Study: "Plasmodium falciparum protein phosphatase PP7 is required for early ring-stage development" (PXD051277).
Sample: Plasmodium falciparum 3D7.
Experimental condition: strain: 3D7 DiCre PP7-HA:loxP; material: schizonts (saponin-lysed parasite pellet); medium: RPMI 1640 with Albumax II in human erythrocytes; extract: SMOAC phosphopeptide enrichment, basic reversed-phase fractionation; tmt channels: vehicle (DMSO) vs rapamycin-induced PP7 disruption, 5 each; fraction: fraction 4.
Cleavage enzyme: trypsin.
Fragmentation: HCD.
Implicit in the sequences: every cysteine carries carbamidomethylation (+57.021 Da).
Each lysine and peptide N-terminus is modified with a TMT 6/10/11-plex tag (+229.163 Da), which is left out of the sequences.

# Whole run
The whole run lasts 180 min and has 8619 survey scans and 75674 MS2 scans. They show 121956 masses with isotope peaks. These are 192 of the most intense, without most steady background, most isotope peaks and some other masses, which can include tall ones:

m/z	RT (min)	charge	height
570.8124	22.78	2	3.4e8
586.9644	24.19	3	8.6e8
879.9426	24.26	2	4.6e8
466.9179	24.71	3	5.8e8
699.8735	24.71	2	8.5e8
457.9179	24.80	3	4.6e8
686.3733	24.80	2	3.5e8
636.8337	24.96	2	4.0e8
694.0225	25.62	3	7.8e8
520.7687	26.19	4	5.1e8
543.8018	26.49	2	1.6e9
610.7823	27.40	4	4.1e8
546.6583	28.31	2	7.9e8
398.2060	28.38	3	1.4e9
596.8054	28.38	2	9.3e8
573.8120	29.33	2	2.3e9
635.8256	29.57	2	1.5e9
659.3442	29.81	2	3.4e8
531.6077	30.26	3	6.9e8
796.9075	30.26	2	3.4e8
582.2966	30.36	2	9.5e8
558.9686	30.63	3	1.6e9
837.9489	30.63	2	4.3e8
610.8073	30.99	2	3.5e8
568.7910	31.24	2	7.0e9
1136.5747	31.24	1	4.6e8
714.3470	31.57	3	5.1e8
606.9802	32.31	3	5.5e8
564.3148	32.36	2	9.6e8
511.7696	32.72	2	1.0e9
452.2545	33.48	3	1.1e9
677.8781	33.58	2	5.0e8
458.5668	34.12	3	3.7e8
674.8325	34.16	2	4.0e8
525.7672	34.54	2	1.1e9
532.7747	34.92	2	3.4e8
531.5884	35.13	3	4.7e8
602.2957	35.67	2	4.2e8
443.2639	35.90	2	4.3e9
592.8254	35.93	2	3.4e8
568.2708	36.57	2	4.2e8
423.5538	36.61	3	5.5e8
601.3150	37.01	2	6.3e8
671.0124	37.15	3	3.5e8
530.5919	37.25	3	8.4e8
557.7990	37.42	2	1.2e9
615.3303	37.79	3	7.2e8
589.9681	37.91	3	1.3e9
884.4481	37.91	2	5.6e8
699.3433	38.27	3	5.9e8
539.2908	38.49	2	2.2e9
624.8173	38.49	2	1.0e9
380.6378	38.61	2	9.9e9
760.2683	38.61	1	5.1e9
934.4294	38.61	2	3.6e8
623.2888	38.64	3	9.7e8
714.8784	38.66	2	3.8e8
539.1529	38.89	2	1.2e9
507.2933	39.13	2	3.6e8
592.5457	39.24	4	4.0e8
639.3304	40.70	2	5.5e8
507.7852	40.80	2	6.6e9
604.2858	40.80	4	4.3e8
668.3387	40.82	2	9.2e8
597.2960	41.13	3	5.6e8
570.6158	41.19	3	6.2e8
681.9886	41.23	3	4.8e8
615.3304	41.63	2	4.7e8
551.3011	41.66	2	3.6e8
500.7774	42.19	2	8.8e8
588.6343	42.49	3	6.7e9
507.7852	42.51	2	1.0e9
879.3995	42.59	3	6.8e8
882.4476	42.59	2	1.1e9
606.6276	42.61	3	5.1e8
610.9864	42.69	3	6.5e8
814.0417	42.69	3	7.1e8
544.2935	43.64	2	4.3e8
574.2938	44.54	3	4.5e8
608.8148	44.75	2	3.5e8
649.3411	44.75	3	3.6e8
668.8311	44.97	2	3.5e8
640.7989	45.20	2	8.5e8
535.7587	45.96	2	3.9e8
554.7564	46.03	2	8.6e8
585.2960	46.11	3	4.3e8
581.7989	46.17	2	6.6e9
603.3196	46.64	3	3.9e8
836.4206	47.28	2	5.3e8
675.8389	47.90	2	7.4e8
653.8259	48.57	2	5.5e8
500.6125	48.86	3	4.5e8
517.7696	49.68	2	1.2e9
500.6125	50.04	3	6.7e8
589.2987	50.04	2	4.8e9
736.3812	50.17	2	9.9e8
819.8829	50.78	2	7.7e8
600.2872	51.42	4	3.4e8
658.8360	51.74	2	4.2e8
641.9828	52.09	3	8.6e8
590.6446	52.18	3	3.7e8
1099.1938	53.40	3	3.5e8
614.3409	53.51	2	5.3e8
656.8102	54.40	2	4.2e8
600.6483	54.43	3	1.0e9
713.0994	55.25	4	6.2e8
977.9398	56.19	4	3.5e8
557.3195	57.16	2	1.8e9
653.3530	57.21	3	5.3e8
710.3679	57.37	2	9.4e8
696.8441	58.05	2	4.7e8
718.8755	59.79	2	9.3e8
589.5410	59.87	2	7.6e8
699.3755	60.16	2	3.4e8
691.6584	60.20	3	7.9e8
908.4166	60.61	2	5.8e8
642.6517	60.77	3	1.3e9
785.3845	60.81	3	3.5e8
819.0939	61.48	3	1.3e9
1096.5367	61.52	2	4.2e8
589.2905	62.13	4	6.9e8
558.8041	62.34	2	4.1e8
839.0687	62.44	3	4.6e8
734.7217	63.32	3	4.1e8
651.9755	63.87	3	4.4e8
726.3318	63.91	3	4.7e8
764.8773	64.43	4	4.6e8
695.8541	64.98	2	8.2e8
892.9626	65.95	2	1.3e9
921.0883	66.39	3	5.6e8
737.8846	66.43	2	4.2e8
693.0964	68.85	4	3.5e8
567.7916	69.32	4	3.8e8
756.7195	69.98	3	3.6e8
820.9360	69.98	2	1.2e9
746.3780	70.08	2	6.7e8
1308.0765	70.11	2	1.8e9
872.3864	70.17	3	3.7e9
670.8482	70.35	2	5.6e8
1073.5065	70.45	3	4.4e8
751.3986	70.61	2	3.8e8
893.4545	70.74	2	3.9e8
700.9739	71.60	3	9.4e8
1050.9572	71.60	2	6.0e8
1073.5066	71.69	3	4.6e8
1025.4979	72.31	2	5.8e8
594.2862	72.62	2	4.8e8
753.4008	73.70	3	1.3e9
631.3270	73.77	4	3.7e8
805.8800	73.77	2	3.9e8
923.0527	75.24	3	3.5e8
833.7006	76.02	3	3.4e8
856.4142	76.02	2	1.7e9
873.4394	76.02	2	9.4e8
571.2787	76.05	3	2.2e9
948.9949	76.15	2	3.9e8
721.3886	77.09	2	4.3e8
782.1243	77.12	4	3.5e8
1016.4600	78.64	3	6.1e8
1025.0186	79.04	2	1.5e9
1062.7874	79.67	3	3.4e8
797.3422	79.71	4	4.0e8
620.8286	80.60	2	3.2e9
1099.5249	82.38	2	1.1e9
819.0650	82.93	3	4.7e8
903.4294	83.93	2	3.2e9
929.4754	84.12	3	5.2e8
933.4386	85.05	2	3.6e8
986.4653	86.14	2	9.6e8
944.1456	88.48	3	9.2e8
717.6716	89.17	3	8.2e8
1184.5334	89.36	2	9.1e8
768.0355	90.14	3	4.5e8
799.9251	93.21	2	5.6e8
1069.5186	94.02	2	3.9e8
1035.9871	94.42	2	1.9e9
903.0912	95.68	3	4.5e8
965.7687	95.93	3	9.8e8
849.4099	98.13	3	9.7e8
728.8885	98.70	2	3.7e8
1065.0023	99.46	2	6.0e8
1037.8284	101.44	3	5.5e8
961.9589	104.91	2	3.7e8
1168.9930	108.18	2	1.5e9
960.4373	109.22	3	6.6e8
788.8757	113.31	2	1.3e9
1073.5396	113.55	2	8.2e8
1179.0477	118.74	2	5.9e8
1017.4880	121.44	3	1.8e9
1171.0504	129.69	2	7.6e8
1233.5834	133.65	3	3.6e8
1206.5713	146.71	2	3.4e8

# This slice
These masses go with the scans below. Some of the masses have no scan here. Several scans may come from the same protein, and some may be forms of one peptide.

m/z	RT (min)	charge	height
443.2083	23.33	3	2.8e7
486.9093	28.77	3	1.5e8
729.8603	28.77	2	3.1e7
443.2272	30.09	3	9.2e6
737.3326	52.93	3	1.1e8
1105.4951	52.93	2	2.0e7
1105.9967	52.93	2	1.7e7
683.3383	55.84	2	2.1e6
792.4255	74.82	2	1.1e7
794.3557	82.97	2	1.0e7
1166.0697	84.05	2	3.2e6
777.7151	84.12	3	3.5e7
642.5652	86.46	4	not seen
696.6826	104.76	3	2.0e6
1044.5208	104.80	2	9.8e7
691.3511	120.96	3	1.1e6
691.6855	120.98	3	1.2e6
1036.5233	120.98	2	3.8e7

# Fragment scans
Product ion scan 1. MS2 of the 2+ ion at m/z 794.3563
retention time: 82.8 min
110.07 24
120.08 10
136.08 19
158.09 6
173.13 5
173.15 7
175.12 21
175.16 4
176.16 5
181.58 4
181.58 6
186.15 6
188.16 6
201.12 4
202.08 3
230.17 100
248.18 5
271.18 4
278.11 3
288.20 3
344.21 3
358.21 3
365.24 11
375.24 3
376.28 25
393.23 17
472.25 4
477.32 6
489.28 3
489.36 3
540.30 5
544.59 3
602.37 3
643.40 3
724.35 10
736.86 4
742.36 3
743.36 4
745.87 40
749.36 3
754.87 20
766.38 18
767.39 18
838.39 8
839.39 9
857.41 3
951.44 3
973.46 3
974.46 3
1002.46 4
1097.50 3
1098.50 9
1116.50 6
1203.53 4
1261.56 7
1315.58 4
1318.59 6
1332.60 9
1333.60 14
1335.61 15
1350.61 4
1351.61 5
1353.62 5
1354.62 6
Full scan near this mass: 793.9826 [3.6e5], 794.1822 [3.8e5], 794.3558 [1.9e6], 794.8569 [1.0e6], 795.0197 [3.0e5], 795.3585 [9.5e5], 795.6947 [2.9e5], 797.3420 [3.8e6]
Marked peaks:
| m/z | ion |
|---|---|
| 120.08 | immonium F |
| 136.08 | immonium Y |
| 158.09 | y1-NH3 |
| 175.12 | y1 |
| 230.17 | tag ion |
| 271.18 | y2-NH3 |
| 288.20 | y2 |
| 358.21 | y3-NH3 |
| 365.24 | a1 |
| 375.24 | y3 |
| 393.23 | b1 |
| 472.25 | y4-NH3 |
| 489.28 | y4 |
| 540.30 | b2 |
| 724.35 | b4-H3PO4 |
| 749.36 | y6-NH3 |
| 766.38 | y6 |
| 838.39 | b5-H3PO4 |
| 1097.50 | y9-H3PO4 |
Best match: YFS[Phospho]N[Deamidated]NYNSLR
P(correct): 90%

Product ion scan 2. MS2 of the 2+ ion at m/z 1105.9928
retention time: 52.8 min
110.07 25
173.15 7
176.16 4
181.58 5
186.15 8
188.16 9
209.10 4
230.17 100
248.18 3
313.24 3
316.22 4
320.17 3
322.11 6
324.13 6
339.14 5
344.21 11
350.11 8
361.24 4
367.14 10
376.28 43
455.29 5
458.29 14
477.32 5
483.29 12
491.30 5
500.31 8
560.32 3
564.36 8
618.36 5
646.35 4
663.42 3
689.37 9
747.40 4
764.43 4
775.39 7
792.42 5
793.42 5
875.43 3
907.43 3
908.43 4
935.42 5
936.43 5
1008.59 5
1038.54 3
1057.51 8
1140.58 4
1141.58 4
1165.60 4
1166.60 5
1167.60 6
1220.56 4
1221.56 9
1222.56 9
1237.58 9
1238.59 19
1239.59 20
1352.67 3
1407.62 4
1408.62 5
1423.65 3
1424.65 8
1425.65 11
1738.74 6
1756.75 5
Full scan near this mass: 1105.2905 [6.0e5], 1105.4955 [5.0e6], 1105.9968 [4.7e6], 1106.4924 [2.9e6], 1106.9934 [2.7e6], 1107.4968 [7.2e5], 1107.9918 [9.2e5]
Marked peaks:
| m/z | ion |
|---|---|
| 230.17 | tag ion |
| 316.22 | a1 |
| 344.21 | b1 |
| 376.28 | y1 |
| 483.29 | b2-NH3 |
| 491.30 | y2 |
| 500.31 | b2 |
| 560.32 | y3-H3PO4 |
| 646.35 | b3-NH3 |
| 689.37 | y4-H3PO4 |
| 764.43 | a4 |
| 775.39 | b4-NH3 |
| 792.42 | b4 |
| 793.42 | b4 isotope |
| 875.43 | y6-H3PO4 |
| 935.42 | b5-NH3 |
| 936.43 | b5-NH3 isotope |
| 1220.56 | b8-NH3 |
| 1221.56 | b8-NH3 isotope |
| 1222.56 | b8-NH3 2nd isotope |
| 1237.58 | b8 |
| 1238.59 | b8 isotope |
| 1239.59 | b8 2nd isotope |
| 1423.65 | b10 |
| 1424.65 | b10 isotope |
| 1425.65 | b10 2nd isotope |
Best match: NRYECLGDADES[Phospho]DK with an M+1 precursor
P(correct): 95%

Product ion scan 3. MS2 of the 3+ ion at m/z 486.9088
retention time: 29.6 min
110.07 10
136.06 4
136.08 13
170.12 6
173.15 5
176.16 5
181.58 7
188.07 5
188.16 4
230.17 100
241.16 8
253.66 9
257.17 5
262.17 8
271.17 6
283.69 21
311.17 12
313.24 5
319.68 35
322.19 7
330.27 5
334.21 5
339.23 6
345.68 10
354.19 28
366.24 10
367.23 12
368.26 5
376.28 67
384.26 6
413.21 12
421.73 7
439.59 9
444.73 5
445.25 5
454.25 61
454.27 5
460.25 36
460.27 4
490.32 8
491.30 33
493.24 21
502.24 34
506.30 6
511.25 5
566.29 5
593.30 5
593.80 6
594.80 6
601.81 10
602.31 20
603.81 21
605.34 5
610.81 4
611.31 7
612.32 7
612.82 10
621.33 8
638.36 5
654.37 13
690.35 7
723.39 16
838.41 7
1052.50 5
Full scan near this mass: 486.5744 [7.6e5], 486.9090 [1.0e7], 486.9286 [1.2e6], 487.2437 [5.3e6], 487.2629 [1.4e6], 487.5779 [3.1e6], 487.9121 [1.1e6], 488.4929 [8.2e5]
Marked peaks:
| m/z | ion |
|---|---|
| 110.07 | immonium H |
| 136.08 | immonium Y |
| 230.17 | tag ion |
| 253.66 | b2-NH3^2 |
| 262.17 | b2^2 |
| 311.17 | b3-NH3^2 |
| 319.68 | b3^2 |
| 339.23 | a1 |
| 354.19 | b4-H3PO4^2 |
| 367.23 | b1 |
| 376.28 | y1 |
| 454.25 | parent-H3PO4^3 |
| 491.30 | y2 |
| 493.24 | b6-H3PO4^2 |
| 506.30 | b2-NH3 |
| 621.33 | b3-NH3 |
| 638.36 | b3 |
| 654.37 | y3 |
| 723.39 | y4-H3PO4 |
| 838.41 | y5-H3PO4 |
Best match: HRDS[Phospho]YDK
P(correct): 99%

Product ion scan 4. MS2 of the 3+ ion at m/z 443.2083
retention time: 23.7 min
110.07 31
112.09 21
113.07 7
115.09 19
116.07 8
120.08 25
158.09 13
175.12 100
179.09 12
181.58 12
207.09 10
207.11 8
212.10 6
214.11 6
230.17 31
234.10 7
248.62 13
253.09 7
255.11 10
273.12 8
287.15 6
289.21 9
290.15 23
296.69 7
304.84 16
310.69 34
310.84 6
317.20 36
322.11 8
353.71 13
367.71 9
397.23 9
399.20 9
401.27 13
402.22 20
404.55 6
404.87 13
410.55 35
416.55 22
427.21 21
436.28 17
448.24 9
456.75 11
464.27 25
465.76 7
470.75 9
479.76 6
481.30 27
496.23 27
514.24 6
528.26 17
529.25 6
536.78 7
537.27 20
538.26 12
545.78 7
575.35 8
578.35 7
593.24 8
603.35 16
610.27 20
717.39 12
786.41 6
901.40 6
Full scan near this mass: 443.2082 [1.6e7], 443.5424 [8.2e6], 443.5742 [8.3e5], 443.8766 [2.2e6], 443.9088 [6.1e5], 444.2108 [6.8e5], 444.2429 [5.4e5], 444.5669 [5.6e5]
Marked peaks:
| m/z | ion |
|---|---|
| 110.07 | immonium H |
| 112.09 | immonium R-NH3 |
| 120.08 | immonium F |
| 158.09 | y1-NH3 |
| 175.12 | y1 |
| 214.11 | y3^2 |
| 230.17 | tag ion |
| 248.62 | y4-H3PO4^2 |
| 253.09 | internal-HD |
| 273.12 | y2-NH3 |
| 289.21 | a1 |
| 290.15 | y2 |
| 310.69 | b3^2 |
| 317.20 | b1 |
| 367.71 | b4^2 |
| 402.22 | b5-H3PO4^2 |
| 410.55 | parent-H3PO4^3 |
| 427.21 | y3 |
| 436.28 | a2 |
| 464.27 | b2 |
| 470.75 | b6-H3PO4^2 |
| 496.23 | y4-H3PO4 |
| 528.26 | b7-H3PO4^2 |
| 603.35 | b3-NH3 |
| 610.27 | y5-H3PO4 |
| 717.39 | b4-NH3 |
Best match: SFRNS[Phospho]HDR
P(correct): 99%

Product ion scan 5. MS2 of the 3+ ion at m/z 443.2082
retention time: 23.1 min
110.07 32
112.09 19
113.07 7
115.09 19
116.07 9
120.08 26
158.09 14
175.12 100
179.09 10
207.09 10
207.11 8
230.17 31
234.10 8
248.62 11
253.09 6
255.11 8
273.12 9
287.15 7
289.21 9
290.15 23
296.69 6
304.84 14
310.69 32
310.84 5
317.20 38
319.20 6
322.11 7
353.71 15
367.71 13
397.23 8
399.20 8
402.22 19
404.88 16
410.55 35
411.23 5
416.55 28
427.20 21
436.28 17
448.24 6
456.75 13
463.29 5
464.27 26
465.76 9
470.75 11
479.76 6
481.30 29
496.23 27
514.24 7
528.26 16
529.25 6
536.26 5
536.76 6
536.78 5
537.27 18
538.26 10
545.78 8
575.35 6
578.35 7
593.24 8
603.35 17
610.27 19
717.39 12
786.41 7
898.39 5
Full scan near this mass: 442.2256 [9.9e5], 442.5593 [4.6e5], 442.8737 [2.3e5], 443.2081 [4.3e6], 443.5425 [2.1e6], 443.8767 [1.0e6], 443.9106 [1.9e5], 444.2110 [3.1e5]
Same precursor as scan 4. The peaks in common include scan 4's b1, b2, b3^2, b4^2, y1, y2 and y3.
Marked peaks:
| m/z | ion |
|---|---|
| 110.07 | immonium H |
| 112.09 | immonium R-NH3 |
| 120.08 | immonium F |
| 158.09 | y1-NH3 |
| 175.12 | y1 |
| 230.17 | tag ion |
| 248.62 | y4-H3PO4^2 |
| 253.09 | internal-HD |
| 273.12 | y2-NH3 |
| 289.21 | a1 |
| 290.15 | y2 |
| 310.69 | b3^2 |
| 317.20 | b1 |
| 367.71 | b4^2 |
| 402.22 | b5-H3PO4^2 |
| 410.55 | parent-H3PO4^3 |
| 427.20 | y3 |
| 436.28 | a2 |
| 464.27 | b2 |
| 470.75 | b6-H3PO4^2 |
| 496.23 | y4-H3PO4 |
| 528.26 | b7-H3PO4^2 |
| 603.35 | b3-NH3 |
| 610.27 | y5-H3PO4 |
| 717.39 | b4-NH3 |
Best match: SFRNS[Phospho]HDR
P(correct): 99%

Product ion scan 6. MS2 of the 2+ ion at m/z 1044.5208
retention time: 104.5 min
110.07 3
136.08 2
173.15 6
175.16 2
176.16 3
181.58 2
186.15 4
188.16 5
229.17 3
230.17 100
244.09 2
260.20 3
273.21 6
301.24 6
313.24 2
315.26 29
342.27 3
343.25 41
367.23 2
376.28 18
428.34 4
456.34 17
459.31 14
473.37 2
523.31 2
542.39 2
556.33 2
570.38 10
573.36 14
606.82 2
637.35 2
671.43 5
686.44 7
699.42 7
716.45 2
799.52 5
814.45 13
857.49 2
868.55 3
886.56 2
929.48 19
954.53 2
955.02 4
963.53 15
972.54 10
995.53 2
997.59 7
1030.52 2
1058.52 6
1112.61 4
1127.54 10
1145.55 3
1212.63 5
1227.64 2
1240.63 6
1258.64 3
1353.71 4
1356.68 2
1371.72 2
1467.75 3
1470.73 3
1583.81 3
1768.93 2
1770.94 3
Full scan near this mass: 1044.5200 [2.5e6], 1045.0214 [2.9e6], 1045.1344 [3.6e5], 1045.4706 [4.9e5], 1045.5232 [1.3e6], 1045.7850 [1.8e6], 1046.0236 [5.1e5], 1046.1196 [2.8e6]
Marked peaks:
| m/z | ion |
|---|---|
| 230.17 | tag ion |
| 244.09 | internal-NE |
| 315.26 | a1 |
| 343.25 | b1 |
| 376.28 | y1 |
| 428.34 | a2 |
| 456.34 | b2 |
| 459.31 | y2-CH4SO |
| 523.31 | y2 |
| 542.39 | a3 |
| 570.38 | b3 |
| 573.36 | y3-CH4SO |
| 637.35 | y3 |
| 671.43 | a4 |
| 686.44 | y4-CH4SO |
| 699.42 | b4 |
| 799.52 | y5-CH4SO |
| 814.45 | b5 |
| 929.48 | b6 |
| 995.53 | parent-H3PO4^2 |
| 1030.52 | y6 |
| 1058.52 | b7 |
| 1127.54 | b8-H3PO4 |
| 1240.63 | b9-H3PO4 |
| 1353.71 | b10-H3PO4 |
| 1467.75 | b11-H3PO4 |
Best match: IINEDDES[Phospho]LLNM[Oxidation]K
P(correct): 99%

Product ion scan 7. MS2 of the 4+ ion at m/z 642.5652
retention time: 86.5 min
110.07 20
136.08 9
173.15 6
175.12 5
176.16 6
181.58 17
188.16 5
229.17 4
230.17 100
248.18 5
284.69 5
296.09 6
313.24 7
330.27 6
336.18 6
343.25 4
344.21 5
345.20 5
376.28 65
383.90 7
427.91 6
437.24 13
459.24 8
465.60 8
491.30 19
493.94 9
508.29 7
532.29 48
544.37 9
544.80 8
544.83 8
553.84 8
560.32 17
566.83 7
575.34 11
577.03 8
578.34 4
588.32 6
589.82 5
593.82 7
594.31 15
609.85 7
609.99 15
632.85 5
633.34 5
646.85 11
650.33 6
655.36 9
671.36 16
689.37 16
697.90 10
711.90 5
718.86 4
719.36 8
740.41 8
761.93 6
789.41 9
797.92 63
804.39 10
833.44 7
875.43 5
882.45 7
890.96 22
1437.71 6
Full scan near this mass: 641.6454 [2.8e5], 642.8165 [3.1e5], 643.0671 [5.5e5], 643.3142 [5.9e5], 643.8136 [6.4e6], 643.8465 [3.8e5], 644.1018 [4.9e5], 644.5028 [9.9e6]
Marked peaks:
| m/z | ion |
|---|---|
| 136.08 | immonium Y |
| 230.17 | tag ion |
| 376.28 | y1 |
| 383.90 | b5^3 |
| 437.24 | b6^3 |
| 491.30 | y2 |
| 493.94 | b8^3 |
| 532.29 | b9^3 |
| 560.32 | y3-H3PO4 |
| 566.83 | b5-NH3^2 |
| 575.34 | b5^2 |
| 594.31 | b11^3 |
| 646.85 | b6-NH3^2 |
| 655.36 | b6^2 |
| 689.37 | y4-H3PO4 |
| 711.90 | b7^2 |
| 740.41 | b8^2 |
| 789.41 | b9-NH3^2 |
| 797.92 | b9^2 |
| 804.39 | y5-H3PO4 |
| 833.44 | b10^2 |
| 875.43 | y6-H3PO4 |
| 882.45 | b11-NH3^2 |
| 890.96 | b11^2 |
Best match: KNRYECLGDADES[Phospho]DK
P(correct): 98%

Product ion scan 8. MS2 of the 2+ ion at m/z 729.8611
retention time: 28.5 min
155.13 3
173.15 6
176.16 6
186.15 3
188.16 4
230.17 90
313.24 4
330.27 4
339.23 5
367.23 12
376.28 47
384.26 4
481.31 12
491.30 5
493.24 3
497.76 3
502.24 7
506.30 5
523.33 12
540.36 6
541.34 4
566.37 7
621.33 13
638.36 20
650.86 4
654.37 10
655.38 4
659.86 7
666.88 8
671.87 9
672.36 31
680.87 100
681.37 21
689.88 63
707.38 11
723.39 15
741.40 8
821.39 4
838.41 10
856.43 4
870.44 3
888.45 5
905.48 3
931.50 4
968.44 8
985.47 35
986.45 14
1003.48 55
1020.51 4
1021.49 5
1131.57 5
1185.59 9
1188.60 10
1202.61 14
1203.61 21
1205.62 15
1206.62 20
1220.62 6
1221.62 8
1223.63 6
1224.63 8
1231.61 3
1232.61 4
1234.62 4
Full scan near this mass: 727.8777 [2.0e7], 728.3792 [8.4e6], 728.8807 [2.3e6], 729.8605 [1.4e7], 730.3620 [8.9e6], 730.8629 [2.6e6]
Same neutral mass as scan 3, in a different charge state. The peaks in common include scan 3's b1, b3, y1, y2 and y3.
Marked peaks:
| m/z | ion |
|---|---|
| 230.17 | tag ion |
| 339.23 | a1 |
| 367.23 | b1 |
| 376.28 | y1 |
| 491.30 | y2 |
| 493.24 | b6-H3PO4^2 |
| 497.76 | y6-H3PO4^2 |
| 506.30 | b2-NH3 |
| 523.33 | b2 |
| 621.33 | b3-NH3 |
| 638.36 | b3 |
| 654.37 | y3 |
| 680.87 | parent-H3PO4^2 |
| 707.38 | b4-H3PO4 |
| 723.39 | y4-H3PO4 |
| 838.41 | y5-H3PO4 |
| 870.44 | b5-H3PO4 |
| 985.47 | b6-H3PO4 |
Best match: HRDS[Phospho]YDK
P(correct): 99%

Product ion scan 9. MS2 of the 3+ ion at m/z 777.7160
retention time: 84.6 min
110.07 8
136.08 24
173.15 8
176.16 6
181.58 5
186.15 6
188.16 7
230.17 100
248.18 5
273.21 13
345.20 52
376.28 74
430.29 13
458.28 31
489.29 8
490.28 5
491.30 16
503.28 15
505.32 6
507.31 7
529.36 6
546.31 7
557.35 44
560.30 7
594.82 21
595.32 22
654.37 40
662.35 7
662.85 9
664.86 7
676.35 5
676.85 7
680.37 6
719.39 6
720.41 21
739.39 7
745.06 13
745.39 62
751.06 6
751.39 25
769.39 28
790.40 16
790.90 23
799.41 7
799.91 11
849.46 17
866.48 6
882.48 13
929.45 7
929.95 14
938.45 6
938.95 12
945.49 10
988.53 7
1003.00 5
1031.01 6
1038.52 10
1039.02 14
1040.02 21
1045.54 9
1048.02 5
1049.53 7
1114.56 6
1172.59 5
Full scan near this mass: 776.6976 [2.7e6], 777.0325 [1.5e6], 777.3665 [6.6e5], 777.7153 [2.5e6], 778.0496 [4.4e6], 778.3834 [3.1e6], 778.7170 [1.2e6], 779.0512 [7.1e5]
Marked peaks:
| m/z | ion |
|---|---|
| 136.08 | immonium Y |
| 230.17 | tag ion |
| 345.20 | b1 |
| 376.28 | y1 |
| 430.29 | a2 |
| 458.28 | b2 |
| 491.30 | y2 |
| 503.28 | b6^2 |
| 529.36 | a3 |
| 557.35 | b3 |
| 560.30 | b7^2 |
| 594.82 | b8-H3PO4^2 |
| 595.32 | b8-H3PO4^2 isotope |
| 654.37 | y3 |
| 676.35 | b9-H3PO4^2 |
| 676.85 | b9-H3PO4^2 isotope |
| 720.41 | b4 |
| 745.06 | parent-H3PO4^3 |
| 769.39 | y4 |
| 790.40 | b11-H3PO4^2 |
| 790.90 | b11-H3PO4^2 isotope |
| 849.46 | b5 |
| 882.48 | y5 |
| 929.45 | b13-H3PO4^2 |
| 929.95 | b13-H3PO4^2 isotope |
| 988.53 | b6-NH3 |
| 1045.54 | y6 |
| 1114.56 | y7-H3PO4 |
Best match: DIVYERNS[Phospho]YIDYDK
P(correct): 99%

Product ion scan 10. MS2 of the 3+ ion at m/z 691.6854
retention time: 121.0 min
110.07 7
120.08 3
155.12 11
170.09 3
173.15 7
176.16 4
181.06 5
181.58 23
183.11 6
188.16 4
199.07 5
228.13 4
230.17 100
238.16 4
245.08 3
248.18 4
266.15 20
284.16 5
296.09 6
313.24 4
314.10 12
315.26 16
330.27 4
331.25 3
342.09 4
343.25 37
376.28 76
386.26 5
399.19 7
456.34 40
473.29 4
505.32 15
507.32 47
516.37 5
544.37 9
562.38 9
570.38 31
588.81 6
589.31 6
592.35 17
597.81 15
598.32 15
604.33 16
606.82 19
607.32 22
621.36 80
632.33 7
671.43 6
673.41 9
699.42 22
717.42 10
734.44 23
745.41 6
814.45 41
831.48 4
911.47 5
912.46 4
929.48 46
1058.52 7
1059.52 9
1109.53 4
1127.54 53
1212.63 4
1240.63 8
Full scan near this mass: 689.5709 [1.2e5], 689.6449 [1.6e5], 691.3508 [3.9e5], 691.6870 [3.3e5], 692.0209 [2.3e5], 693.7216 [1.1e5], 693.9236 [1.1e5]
Marked peaks:
| m/z | ion |
|---|---|
| 228.13 | internal-IN |
| 230.17 | tag ion |
| 245.08 | internal-ED |
| 315.26 | a1 |
| 343.25 | b1 |
| 376.28 | y1 |
| 456.34 | b2 |
| 507.32 | y2 |
| 570.38 | b3 |
| 604.33 | y3-NH3 |
| 621.36 | y3 |
| 671.43 | a4 |
| 699.42 | b4 |
| 717.42 | y4-NH3 |
| 734.44 | y4 |
| 814.45 | b5 |
| 911.47 | b6-H2O |
| 912.46 | b6-NH3 |
| 929.48 | b6 |
| 1058.52 | b7 |
| 1059.52 | b7 isotope |
| 1127.54 | b8-H3PO4 |
| 1240.63 | b9-H3PO4 |
Best match: IINEDDES[Phospho]LLNMK with an M+1 precursor
P(correct): 99%

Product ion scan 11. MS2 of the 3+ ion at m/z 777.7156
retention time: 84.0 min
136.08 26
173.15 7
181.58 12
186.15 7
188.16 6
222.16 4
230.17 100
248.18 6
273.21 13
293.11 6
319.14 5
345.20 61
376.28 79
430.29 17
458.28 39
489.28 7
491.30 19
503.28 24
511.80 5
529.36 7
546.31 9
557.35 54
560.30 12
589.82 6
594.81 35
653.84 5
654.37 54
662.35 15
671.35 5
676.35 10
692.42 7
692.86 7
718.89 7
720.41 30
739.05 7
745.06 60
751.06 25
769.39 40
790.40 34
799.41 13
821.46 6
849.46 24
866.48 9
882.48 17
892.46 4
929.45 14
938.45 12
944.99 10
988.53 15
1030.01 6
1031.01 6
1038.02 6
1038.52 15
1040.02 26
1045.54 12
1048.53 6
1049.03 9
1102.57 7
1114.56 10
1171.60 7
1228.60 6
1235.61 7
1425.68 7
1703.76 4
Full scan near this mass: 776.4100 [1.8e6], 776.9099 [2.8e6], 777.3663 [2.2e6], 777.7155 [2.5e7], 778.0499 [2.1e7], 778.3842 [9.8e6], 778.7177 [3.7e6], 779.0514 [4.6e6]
The same precursor as scan 9. Recurring here: that scan's b6^2, b7^2, y1, y2, y3, y4, y5 and y6.
Marked peaks:
| m/z | ion |
|---|---|
| 136.08 | immonium Y |
| 230.17 | tag ion |
| 293.11 | internal-YE |
| 345.20 | b1 |
| 376.28 | y1 |
| 430.29 | a2 |
| 458.28 | b2 |
| 491.30 | y2 |
| 503.28 | b6^2 |
| 529.36 | a3 |
| 557.35 | b3 |
| 560.30 | b7^2 |
| 594.81 | b8-H3PO4^2 |
| 654.37 | y3 |
| 676.35 | b9-H3PO4^2 |
| 692.42 | a4 |
| 692.86 | y9-H3PO4^2 |
| 720.41 | b4 |
| 745.06 | parent-H3PO4^3 |
| 769.39 | y4 |
| 790.40 | b11-H3PO4^2 |
| 821.46 | a5 |
| 849.46 | b5 |
| 882.48 | y5 |
| 929.45 | b13-H3PO4^2 |
| 944.99 | y13-H3PO4^2 |
| 988.53 | b6-NH3 |
| 1045.54 | y6 |
| 1102.57 | b7-NH3 |
| 1114.56 | y7-H3PO4 |
| 1228.60 | y8-H3PO4 |
Best match: DIVYERNS[Phospho]YIDYDK
P(correct): 99%

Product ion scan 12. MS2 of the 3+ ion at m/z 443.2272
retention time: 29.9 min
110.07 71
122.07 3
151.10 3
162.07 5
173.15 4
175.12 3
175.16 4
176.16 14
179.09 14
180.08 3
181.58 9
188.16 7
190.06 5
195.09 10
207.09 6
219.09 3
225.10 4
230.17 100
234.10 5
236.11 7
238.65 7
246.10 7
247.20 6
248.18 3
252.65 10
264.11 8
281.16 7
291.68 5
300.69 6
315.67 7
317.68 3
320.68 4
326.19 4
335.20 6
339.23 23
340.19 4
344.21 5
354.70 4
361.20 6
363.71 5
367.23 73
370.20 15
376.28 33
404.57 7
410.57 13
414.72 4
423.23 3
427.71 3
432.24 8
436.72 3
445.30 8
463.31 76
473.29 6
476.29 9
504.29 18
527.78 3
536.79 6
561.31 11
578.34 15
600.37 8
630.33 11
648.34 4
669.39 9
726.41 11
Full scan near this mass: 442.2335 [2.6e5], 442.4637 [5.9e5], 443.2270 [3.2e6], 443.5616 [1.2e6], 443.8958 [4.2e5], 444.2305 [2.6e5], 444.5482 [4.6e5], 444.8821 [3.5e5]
Marked peaks:
| m/z | ion |
|---|---|
| 110.07 | immonium H |
| 195.09 | internal-HG |
| 207.09 | internal-HS-H2O |
| 225.10 | internal-HS |
| 230.17 | tag ion |
| 252.65 | b2^2 |
| 281.16 | b3^2 |
| 291.68 | y3-H2O^2 |
| 300.69 | y3^2 |
| 315.67 | b4-H3PO4^2 |
| 335.20 | y4-H3PO4^2 |
| 339.23 | a1 |
| 363.71 | y5-H3PO4^2 |
| 367.23 | b1 |
| 376.28 | y1 |
| 410.57 | parent-H3PO4^3 |
| 427.71 | b6-H3PO4^2 |
| 432.24 | y6-H3PO4^2 |
| 445.30 | y2-H2O |
| 463.31 | y2 |
| 476.29 | a2 |
| 504.29 | b2 |
| 561.31 | b3 |
| 600.37 | y3 |
| 630.33 | b4-H3PO4 |
| 669.39 | y4-H3PO4 |
| 726.41 | y5-H3PO4 |
Best match: HHGS[Phospho]HSK
P(correct): 99%

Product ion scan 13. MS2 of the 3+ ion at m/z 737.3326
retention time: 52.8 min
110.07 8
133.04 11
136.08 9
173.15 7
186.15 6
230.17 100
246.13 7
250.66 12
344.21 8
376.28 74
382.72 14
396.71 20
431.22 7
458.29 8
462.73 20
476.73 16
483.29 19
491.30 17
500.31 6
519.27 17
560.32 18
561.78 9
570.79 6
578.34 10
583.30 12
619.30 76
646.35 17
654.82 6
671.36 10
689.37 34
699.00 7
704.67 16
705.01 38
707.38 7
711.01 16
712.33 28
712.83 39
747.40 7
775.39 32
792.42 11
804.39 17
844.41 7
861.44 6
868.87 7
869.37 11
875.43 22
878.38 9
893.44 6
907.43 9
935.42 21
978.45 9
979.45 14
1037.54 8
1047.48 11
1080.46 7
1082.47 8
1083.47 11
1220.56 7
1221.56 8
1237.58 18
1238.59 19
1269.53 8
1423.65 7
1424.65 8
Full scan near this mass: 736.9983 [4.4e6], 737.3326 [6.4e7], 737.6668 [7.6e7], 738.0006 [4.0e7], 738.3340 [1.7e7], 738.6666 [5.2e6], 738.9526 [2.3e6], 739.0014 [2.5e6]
Against scan 7, this peptide measures about 357.26 Da lighter. The peaks in common include that scan's y1 and y2. Shifted by that mass, divided by the ion's charge: that scan's b5^2 to 396.71 (b4^2 here), b6^2 to 476.73 (b5^2 here), b8^2 to 561.78 (b7^2 here), b9^2 to 619.30 (b8^2 here), b10^2 to 654.82 (b9^2 here).
Marked peaks:
| m/z | ion |
|---|---|
| 133.04 | immonium C(cam) |
| 136.08 | immonium Y |
| 230.17 | tag ion |
| 250.66 | b2^2 |
| 344.21 | b1 |
| 376.28 | y1 |
| 396.71 | b4^2 |
| 476.73 | b5^2 |
| 483.29 | b2-NH3 |
| 491.30 | y2 |
| 500.31 | b2 |
| 560.32 | y3-H3PO4 |
| 561.78 | b7^2 |
| 619.30 | b8^2 |
| 646.35 | b3-NH3 |
| 654.82 | b9^2 |
| 689.37 | y4-H3PO4 |
| 704.67 | parent-H3PO4^3 |
| 705.01 | parent-H3PO4^3 isotope |
| 712.33 | b10^2 |
| 712.83 | b10^2 isotope |
| 775.39 | b4-NH3 |
| 792.42 | b4 |
| 804.39 | y5-H3PO4 |
| 868.87 | b13-H3PO4^2 |
| 869.37 | b13-H3PO4^2 isotope |
| 875.43 | y6-H3PO4 |
| 935.42 | b5-NH3 |
| 1047.48 | y8-H3PO4 |
| 1220.56 | b8-NH3 |
| 1221.56 | b8-NH3 isotope |
| 1237.58 | b8 |
| 1238.59 | b8 isotope |
| 1423.65 | b10 |
| 1424.65 | b10 isotope |
Best match: NRYECLGDADES[Phospho]DK
P(correct): 99%

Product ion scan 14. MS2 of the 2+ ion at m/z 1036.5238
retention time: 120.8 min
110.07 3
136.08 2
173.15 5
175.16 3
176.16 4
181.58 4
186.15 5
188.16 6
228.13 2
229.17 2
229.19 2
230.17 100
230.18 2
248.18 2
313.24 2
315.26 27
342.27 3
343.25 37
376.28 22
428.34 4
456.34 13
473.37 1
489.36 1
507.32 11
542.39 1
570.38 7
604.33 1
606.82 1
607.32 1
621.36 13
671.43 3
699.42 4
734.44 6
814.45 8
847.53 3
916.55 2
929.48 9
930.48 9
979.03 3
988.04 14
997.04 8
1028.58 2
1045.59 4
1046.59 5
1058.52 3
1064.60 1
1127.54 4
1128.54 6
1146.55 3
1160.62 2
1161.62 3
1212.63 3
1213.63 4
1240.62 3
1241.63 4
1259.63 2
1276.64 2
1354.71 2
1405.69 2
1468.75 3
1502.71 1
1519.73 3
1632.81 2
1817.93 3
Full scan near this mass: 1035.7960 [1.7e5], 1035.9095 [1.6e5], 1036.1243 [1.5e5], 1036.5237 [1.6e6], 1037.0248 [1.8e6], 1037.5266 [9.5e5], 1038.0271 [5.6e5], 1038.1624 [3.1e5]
Compared with scan 6, this peptide measures about 15.99 Da lighter. The peaks in common include that scan's b1, b2, b3, b4, b5, b6, b7 and y1. Moved by the same mass: scan 6's y2 to 507.32, y3 to 621.36.
Marked peaks:
| m/z | ion |
|---|---|
| 228.13 | internal-IN |
| 230.17 | tag ion |
| 315.26 | a1 |
| 343.25 | b1 |
| 376.28 | y1 |
| 428.34 | a2 |
| 456.34 | b2 |
| 507.32 | y2 |
| 542.39 | a3 |
| 570.38 | b3 |
| 604.33 | y3-NH3 |
| 621.36 | y3 |
| 671.43 | a4 |
| 699.42 | b4 |
| 734.44 | y4 |
| 814.45 | b5 |
| 847.53 | y5 |
| 916.55 | y6-H3PO4 |
| 929.48 | b6 |
| 930.48 | b6 isotope |
| 1045.59 | y7-H3PO4 |
| 1046.59 | y7-H3PO4 isotope |
| 1058.52 | b7 |
| 1127.54 | b8-H3PO4 |
| 1160.62 | y8-H3PO4 |
| 1240.62 | b9-H3PO4 |
Best match: IINEDDES[Phospho]LLNMK
P(correct): 99%

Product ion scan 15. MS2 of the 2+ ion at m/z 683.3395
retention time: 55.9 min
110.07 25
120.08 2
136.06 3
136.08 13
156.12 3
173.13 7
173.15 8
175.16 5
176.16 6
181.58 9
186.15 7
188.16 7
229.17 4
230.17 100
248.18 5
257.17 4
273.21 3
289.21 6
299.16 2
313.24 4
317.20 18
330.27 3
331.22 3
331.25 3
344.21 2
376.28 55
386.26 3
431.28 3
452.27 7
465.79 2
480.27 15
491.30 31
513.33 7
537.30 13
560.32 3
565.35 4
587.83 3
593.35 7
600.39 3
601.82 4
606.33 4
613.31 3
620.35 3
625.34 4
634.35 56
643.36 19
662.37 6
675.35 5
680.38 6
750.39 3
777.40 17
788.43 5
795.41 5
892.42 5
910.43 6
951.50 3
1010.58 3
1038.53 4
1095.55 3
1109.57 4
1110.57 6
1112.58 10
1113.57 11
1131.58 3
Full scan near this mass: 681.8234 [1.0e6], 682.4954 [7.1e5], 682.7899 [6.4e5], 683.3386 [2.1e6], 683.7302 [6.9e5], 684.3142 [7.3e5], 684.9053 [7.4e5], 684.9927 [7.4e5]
Marked peaks:
| m/z | ion |
|---|---|
| 136.08 | immonium Y |
| 230.17 | tag ion |
| 289.21 | a1 |
| 317.20 | b1 |
| 376.28 | y1 |
| 452.27 | a2 |
| 480.27 | b2 |
| 491.30 | y2 |
| 565.35 | a3 |
| 593.35 | b3 |
| 606.33 | y3 |
| 634.35 | parent-H3PO4^2 |
| 662.37 | b4-H3PO4 |
| 675.35 | y4-H3PO4 |
| 777.40 | b5-H3PO4 |
| 788.43 | y5-H3PO4 |
| 892.42 | b6-H3PO4 |
| 951.50 | y6-H3PO4 |
Best match: SYIS[Phospho]DDK
P(correct): 99%

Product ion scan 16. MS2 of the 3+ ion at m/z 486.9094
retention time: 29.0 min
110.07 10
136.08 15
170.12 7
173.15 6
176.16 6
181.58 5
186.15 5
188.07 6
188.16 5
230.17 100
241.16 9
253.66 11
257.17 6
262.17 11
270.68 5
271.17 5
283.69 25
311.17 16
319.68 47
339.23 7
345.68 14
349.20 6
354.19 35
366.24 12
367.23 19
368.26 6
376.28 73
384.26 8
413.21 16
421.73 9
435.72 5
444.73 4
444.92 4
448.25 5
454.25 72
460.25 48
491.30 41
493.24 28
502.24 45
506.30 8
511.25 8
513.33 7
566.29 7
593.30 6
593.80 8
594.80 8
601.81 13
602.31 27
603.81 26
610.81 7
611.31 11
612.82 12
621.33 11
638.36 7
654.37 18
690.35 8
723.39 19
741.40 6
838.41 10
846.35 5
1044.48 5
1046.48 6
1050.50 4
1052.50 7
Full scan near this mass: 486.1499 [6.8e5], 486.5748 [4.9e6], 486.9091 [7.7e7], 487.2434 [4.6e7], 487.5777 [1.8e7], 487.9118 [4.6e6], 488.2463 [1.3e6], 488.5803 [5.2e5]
The same neutral mass as scan 8, at another charge. The peaks in common include that scan's b1, b3, y1, y2 and y3.
Marked peaks:
| m/z | ion |
|---|---|
| 110.07 | immonium H |
| 136.08 | immonium Y |
| 230.17 | tag ion |
| 253.66 | b2-NH3^2 |
| 262.17 | b2^2 |
| 311.17 | b3-NH3^2 |
| 319.68 | b3^2 |
| 339.23 | a1 |
| 354.19 | b4-H3PO4^2 |
| 367.23 | b1 |
| 376.28 | y1 |
| 435.72 | b5-H3PO4^2 |
| 454.25 | parent-H3PO4^3 |
| 491.30 | y2 |
| 493.24 | b6-H3PO4^2 |
| 506.30 | b2-NH3 |
| 621.33 | b3-NH3 |
| 638.36 | b3 |
| 654.37 | y3 |
| 723.39 | y4-H3PO4 |
| 838.41 | y5-H3PO4 |
Best match: HRDS[Phospho]YDK
P(correct): 99%

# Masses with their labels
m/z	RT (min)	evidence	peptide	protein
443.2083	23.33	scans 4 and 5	SFRNS[Phospho]HDR	RNA-binding protein, putative (Q8IIQ7)
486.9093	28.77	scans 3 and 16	HRDS[Phospho]YDK	RNA-binding protein, putative (Q8IIQ7)
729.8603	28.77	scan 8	HRDS[Phospho]YDK	RNA-binding protein, putative (Q8IIQ7)
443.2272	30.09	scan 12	HHGS[Phospho]HSK	RNA-binding protein, putative (Q8IIQ7)
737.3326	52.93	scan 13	NRYECLGDADES[Phospho]DK	RNA-binding protein, putative (Q8IIQ7)
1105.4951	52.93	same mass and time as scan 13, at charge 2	NRYECLGDADES[Phospho]DK	RNA-binding protein, putative (Q8IIQ7)
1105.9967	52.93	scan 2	NRYECLGDADES[Phospho]DK with an M+1 precursor	RNA-binding protein, putative (Q8IIQ7)
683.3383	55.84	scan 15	SYIS[Phospho]DDK	RNA-binding protein, putative (Q8IIQ7)
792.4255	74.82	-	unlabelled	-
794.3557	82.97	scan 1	YFS[Phospho]N[Deamidated]NYNSLR	RNA-binding protein, putative (Q8IIQ7)
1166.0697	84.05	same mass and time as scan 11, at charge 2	DIVYERNS[Phospho]YIDYDK	RNA-binding protein, putative (Q8IIQ7)
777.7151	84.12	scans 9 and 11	DIVYERNS[Phospho]YIDYDK	RNA-binding protein, putative (Q8IIQ7)
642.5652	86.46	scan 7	KNRYECLGDADES[Phospho]DK	RNA-binding protein, putative (Q8IIQ7)
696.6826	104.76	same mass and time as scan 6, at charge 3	IINEDDES[Phospho]LLNM[Oxidation]K	Nucleoside transporter 2 (Q8IB78)
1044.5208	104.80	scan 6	IINEDDES[Phospho]LLNM[Oxidation]K	Nucleoside transporter 2 (Q8IB78)
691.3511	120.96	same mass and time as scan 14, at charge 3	IINEDDES[Phospho]LLNMK	Nucleoside transporter 2 (Q8IB78)
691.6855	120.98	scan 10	IINEDDES[Phospho]LLNMK with an M+1 precursor	Nucleoside transporter 2 (Q8IB78)
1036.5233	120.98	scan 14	IINEDDES[Phospho]LLNMK	Nucleoside transporter 2 (Q8IB78)

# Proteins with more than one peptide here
- Scans 1, 2, 3, 4, 5, 7, 8, 9, 11, 12, 13, 15 and 16: 8 peptides of RNA-binding protein, putative (PF3D7_1110400, Q8IIQ7). These scans cover residues 1325-1331, 1334-1348, 1362-1375, 1380-1389, 1396-1402 and 1469-1483 of its 1483 residues.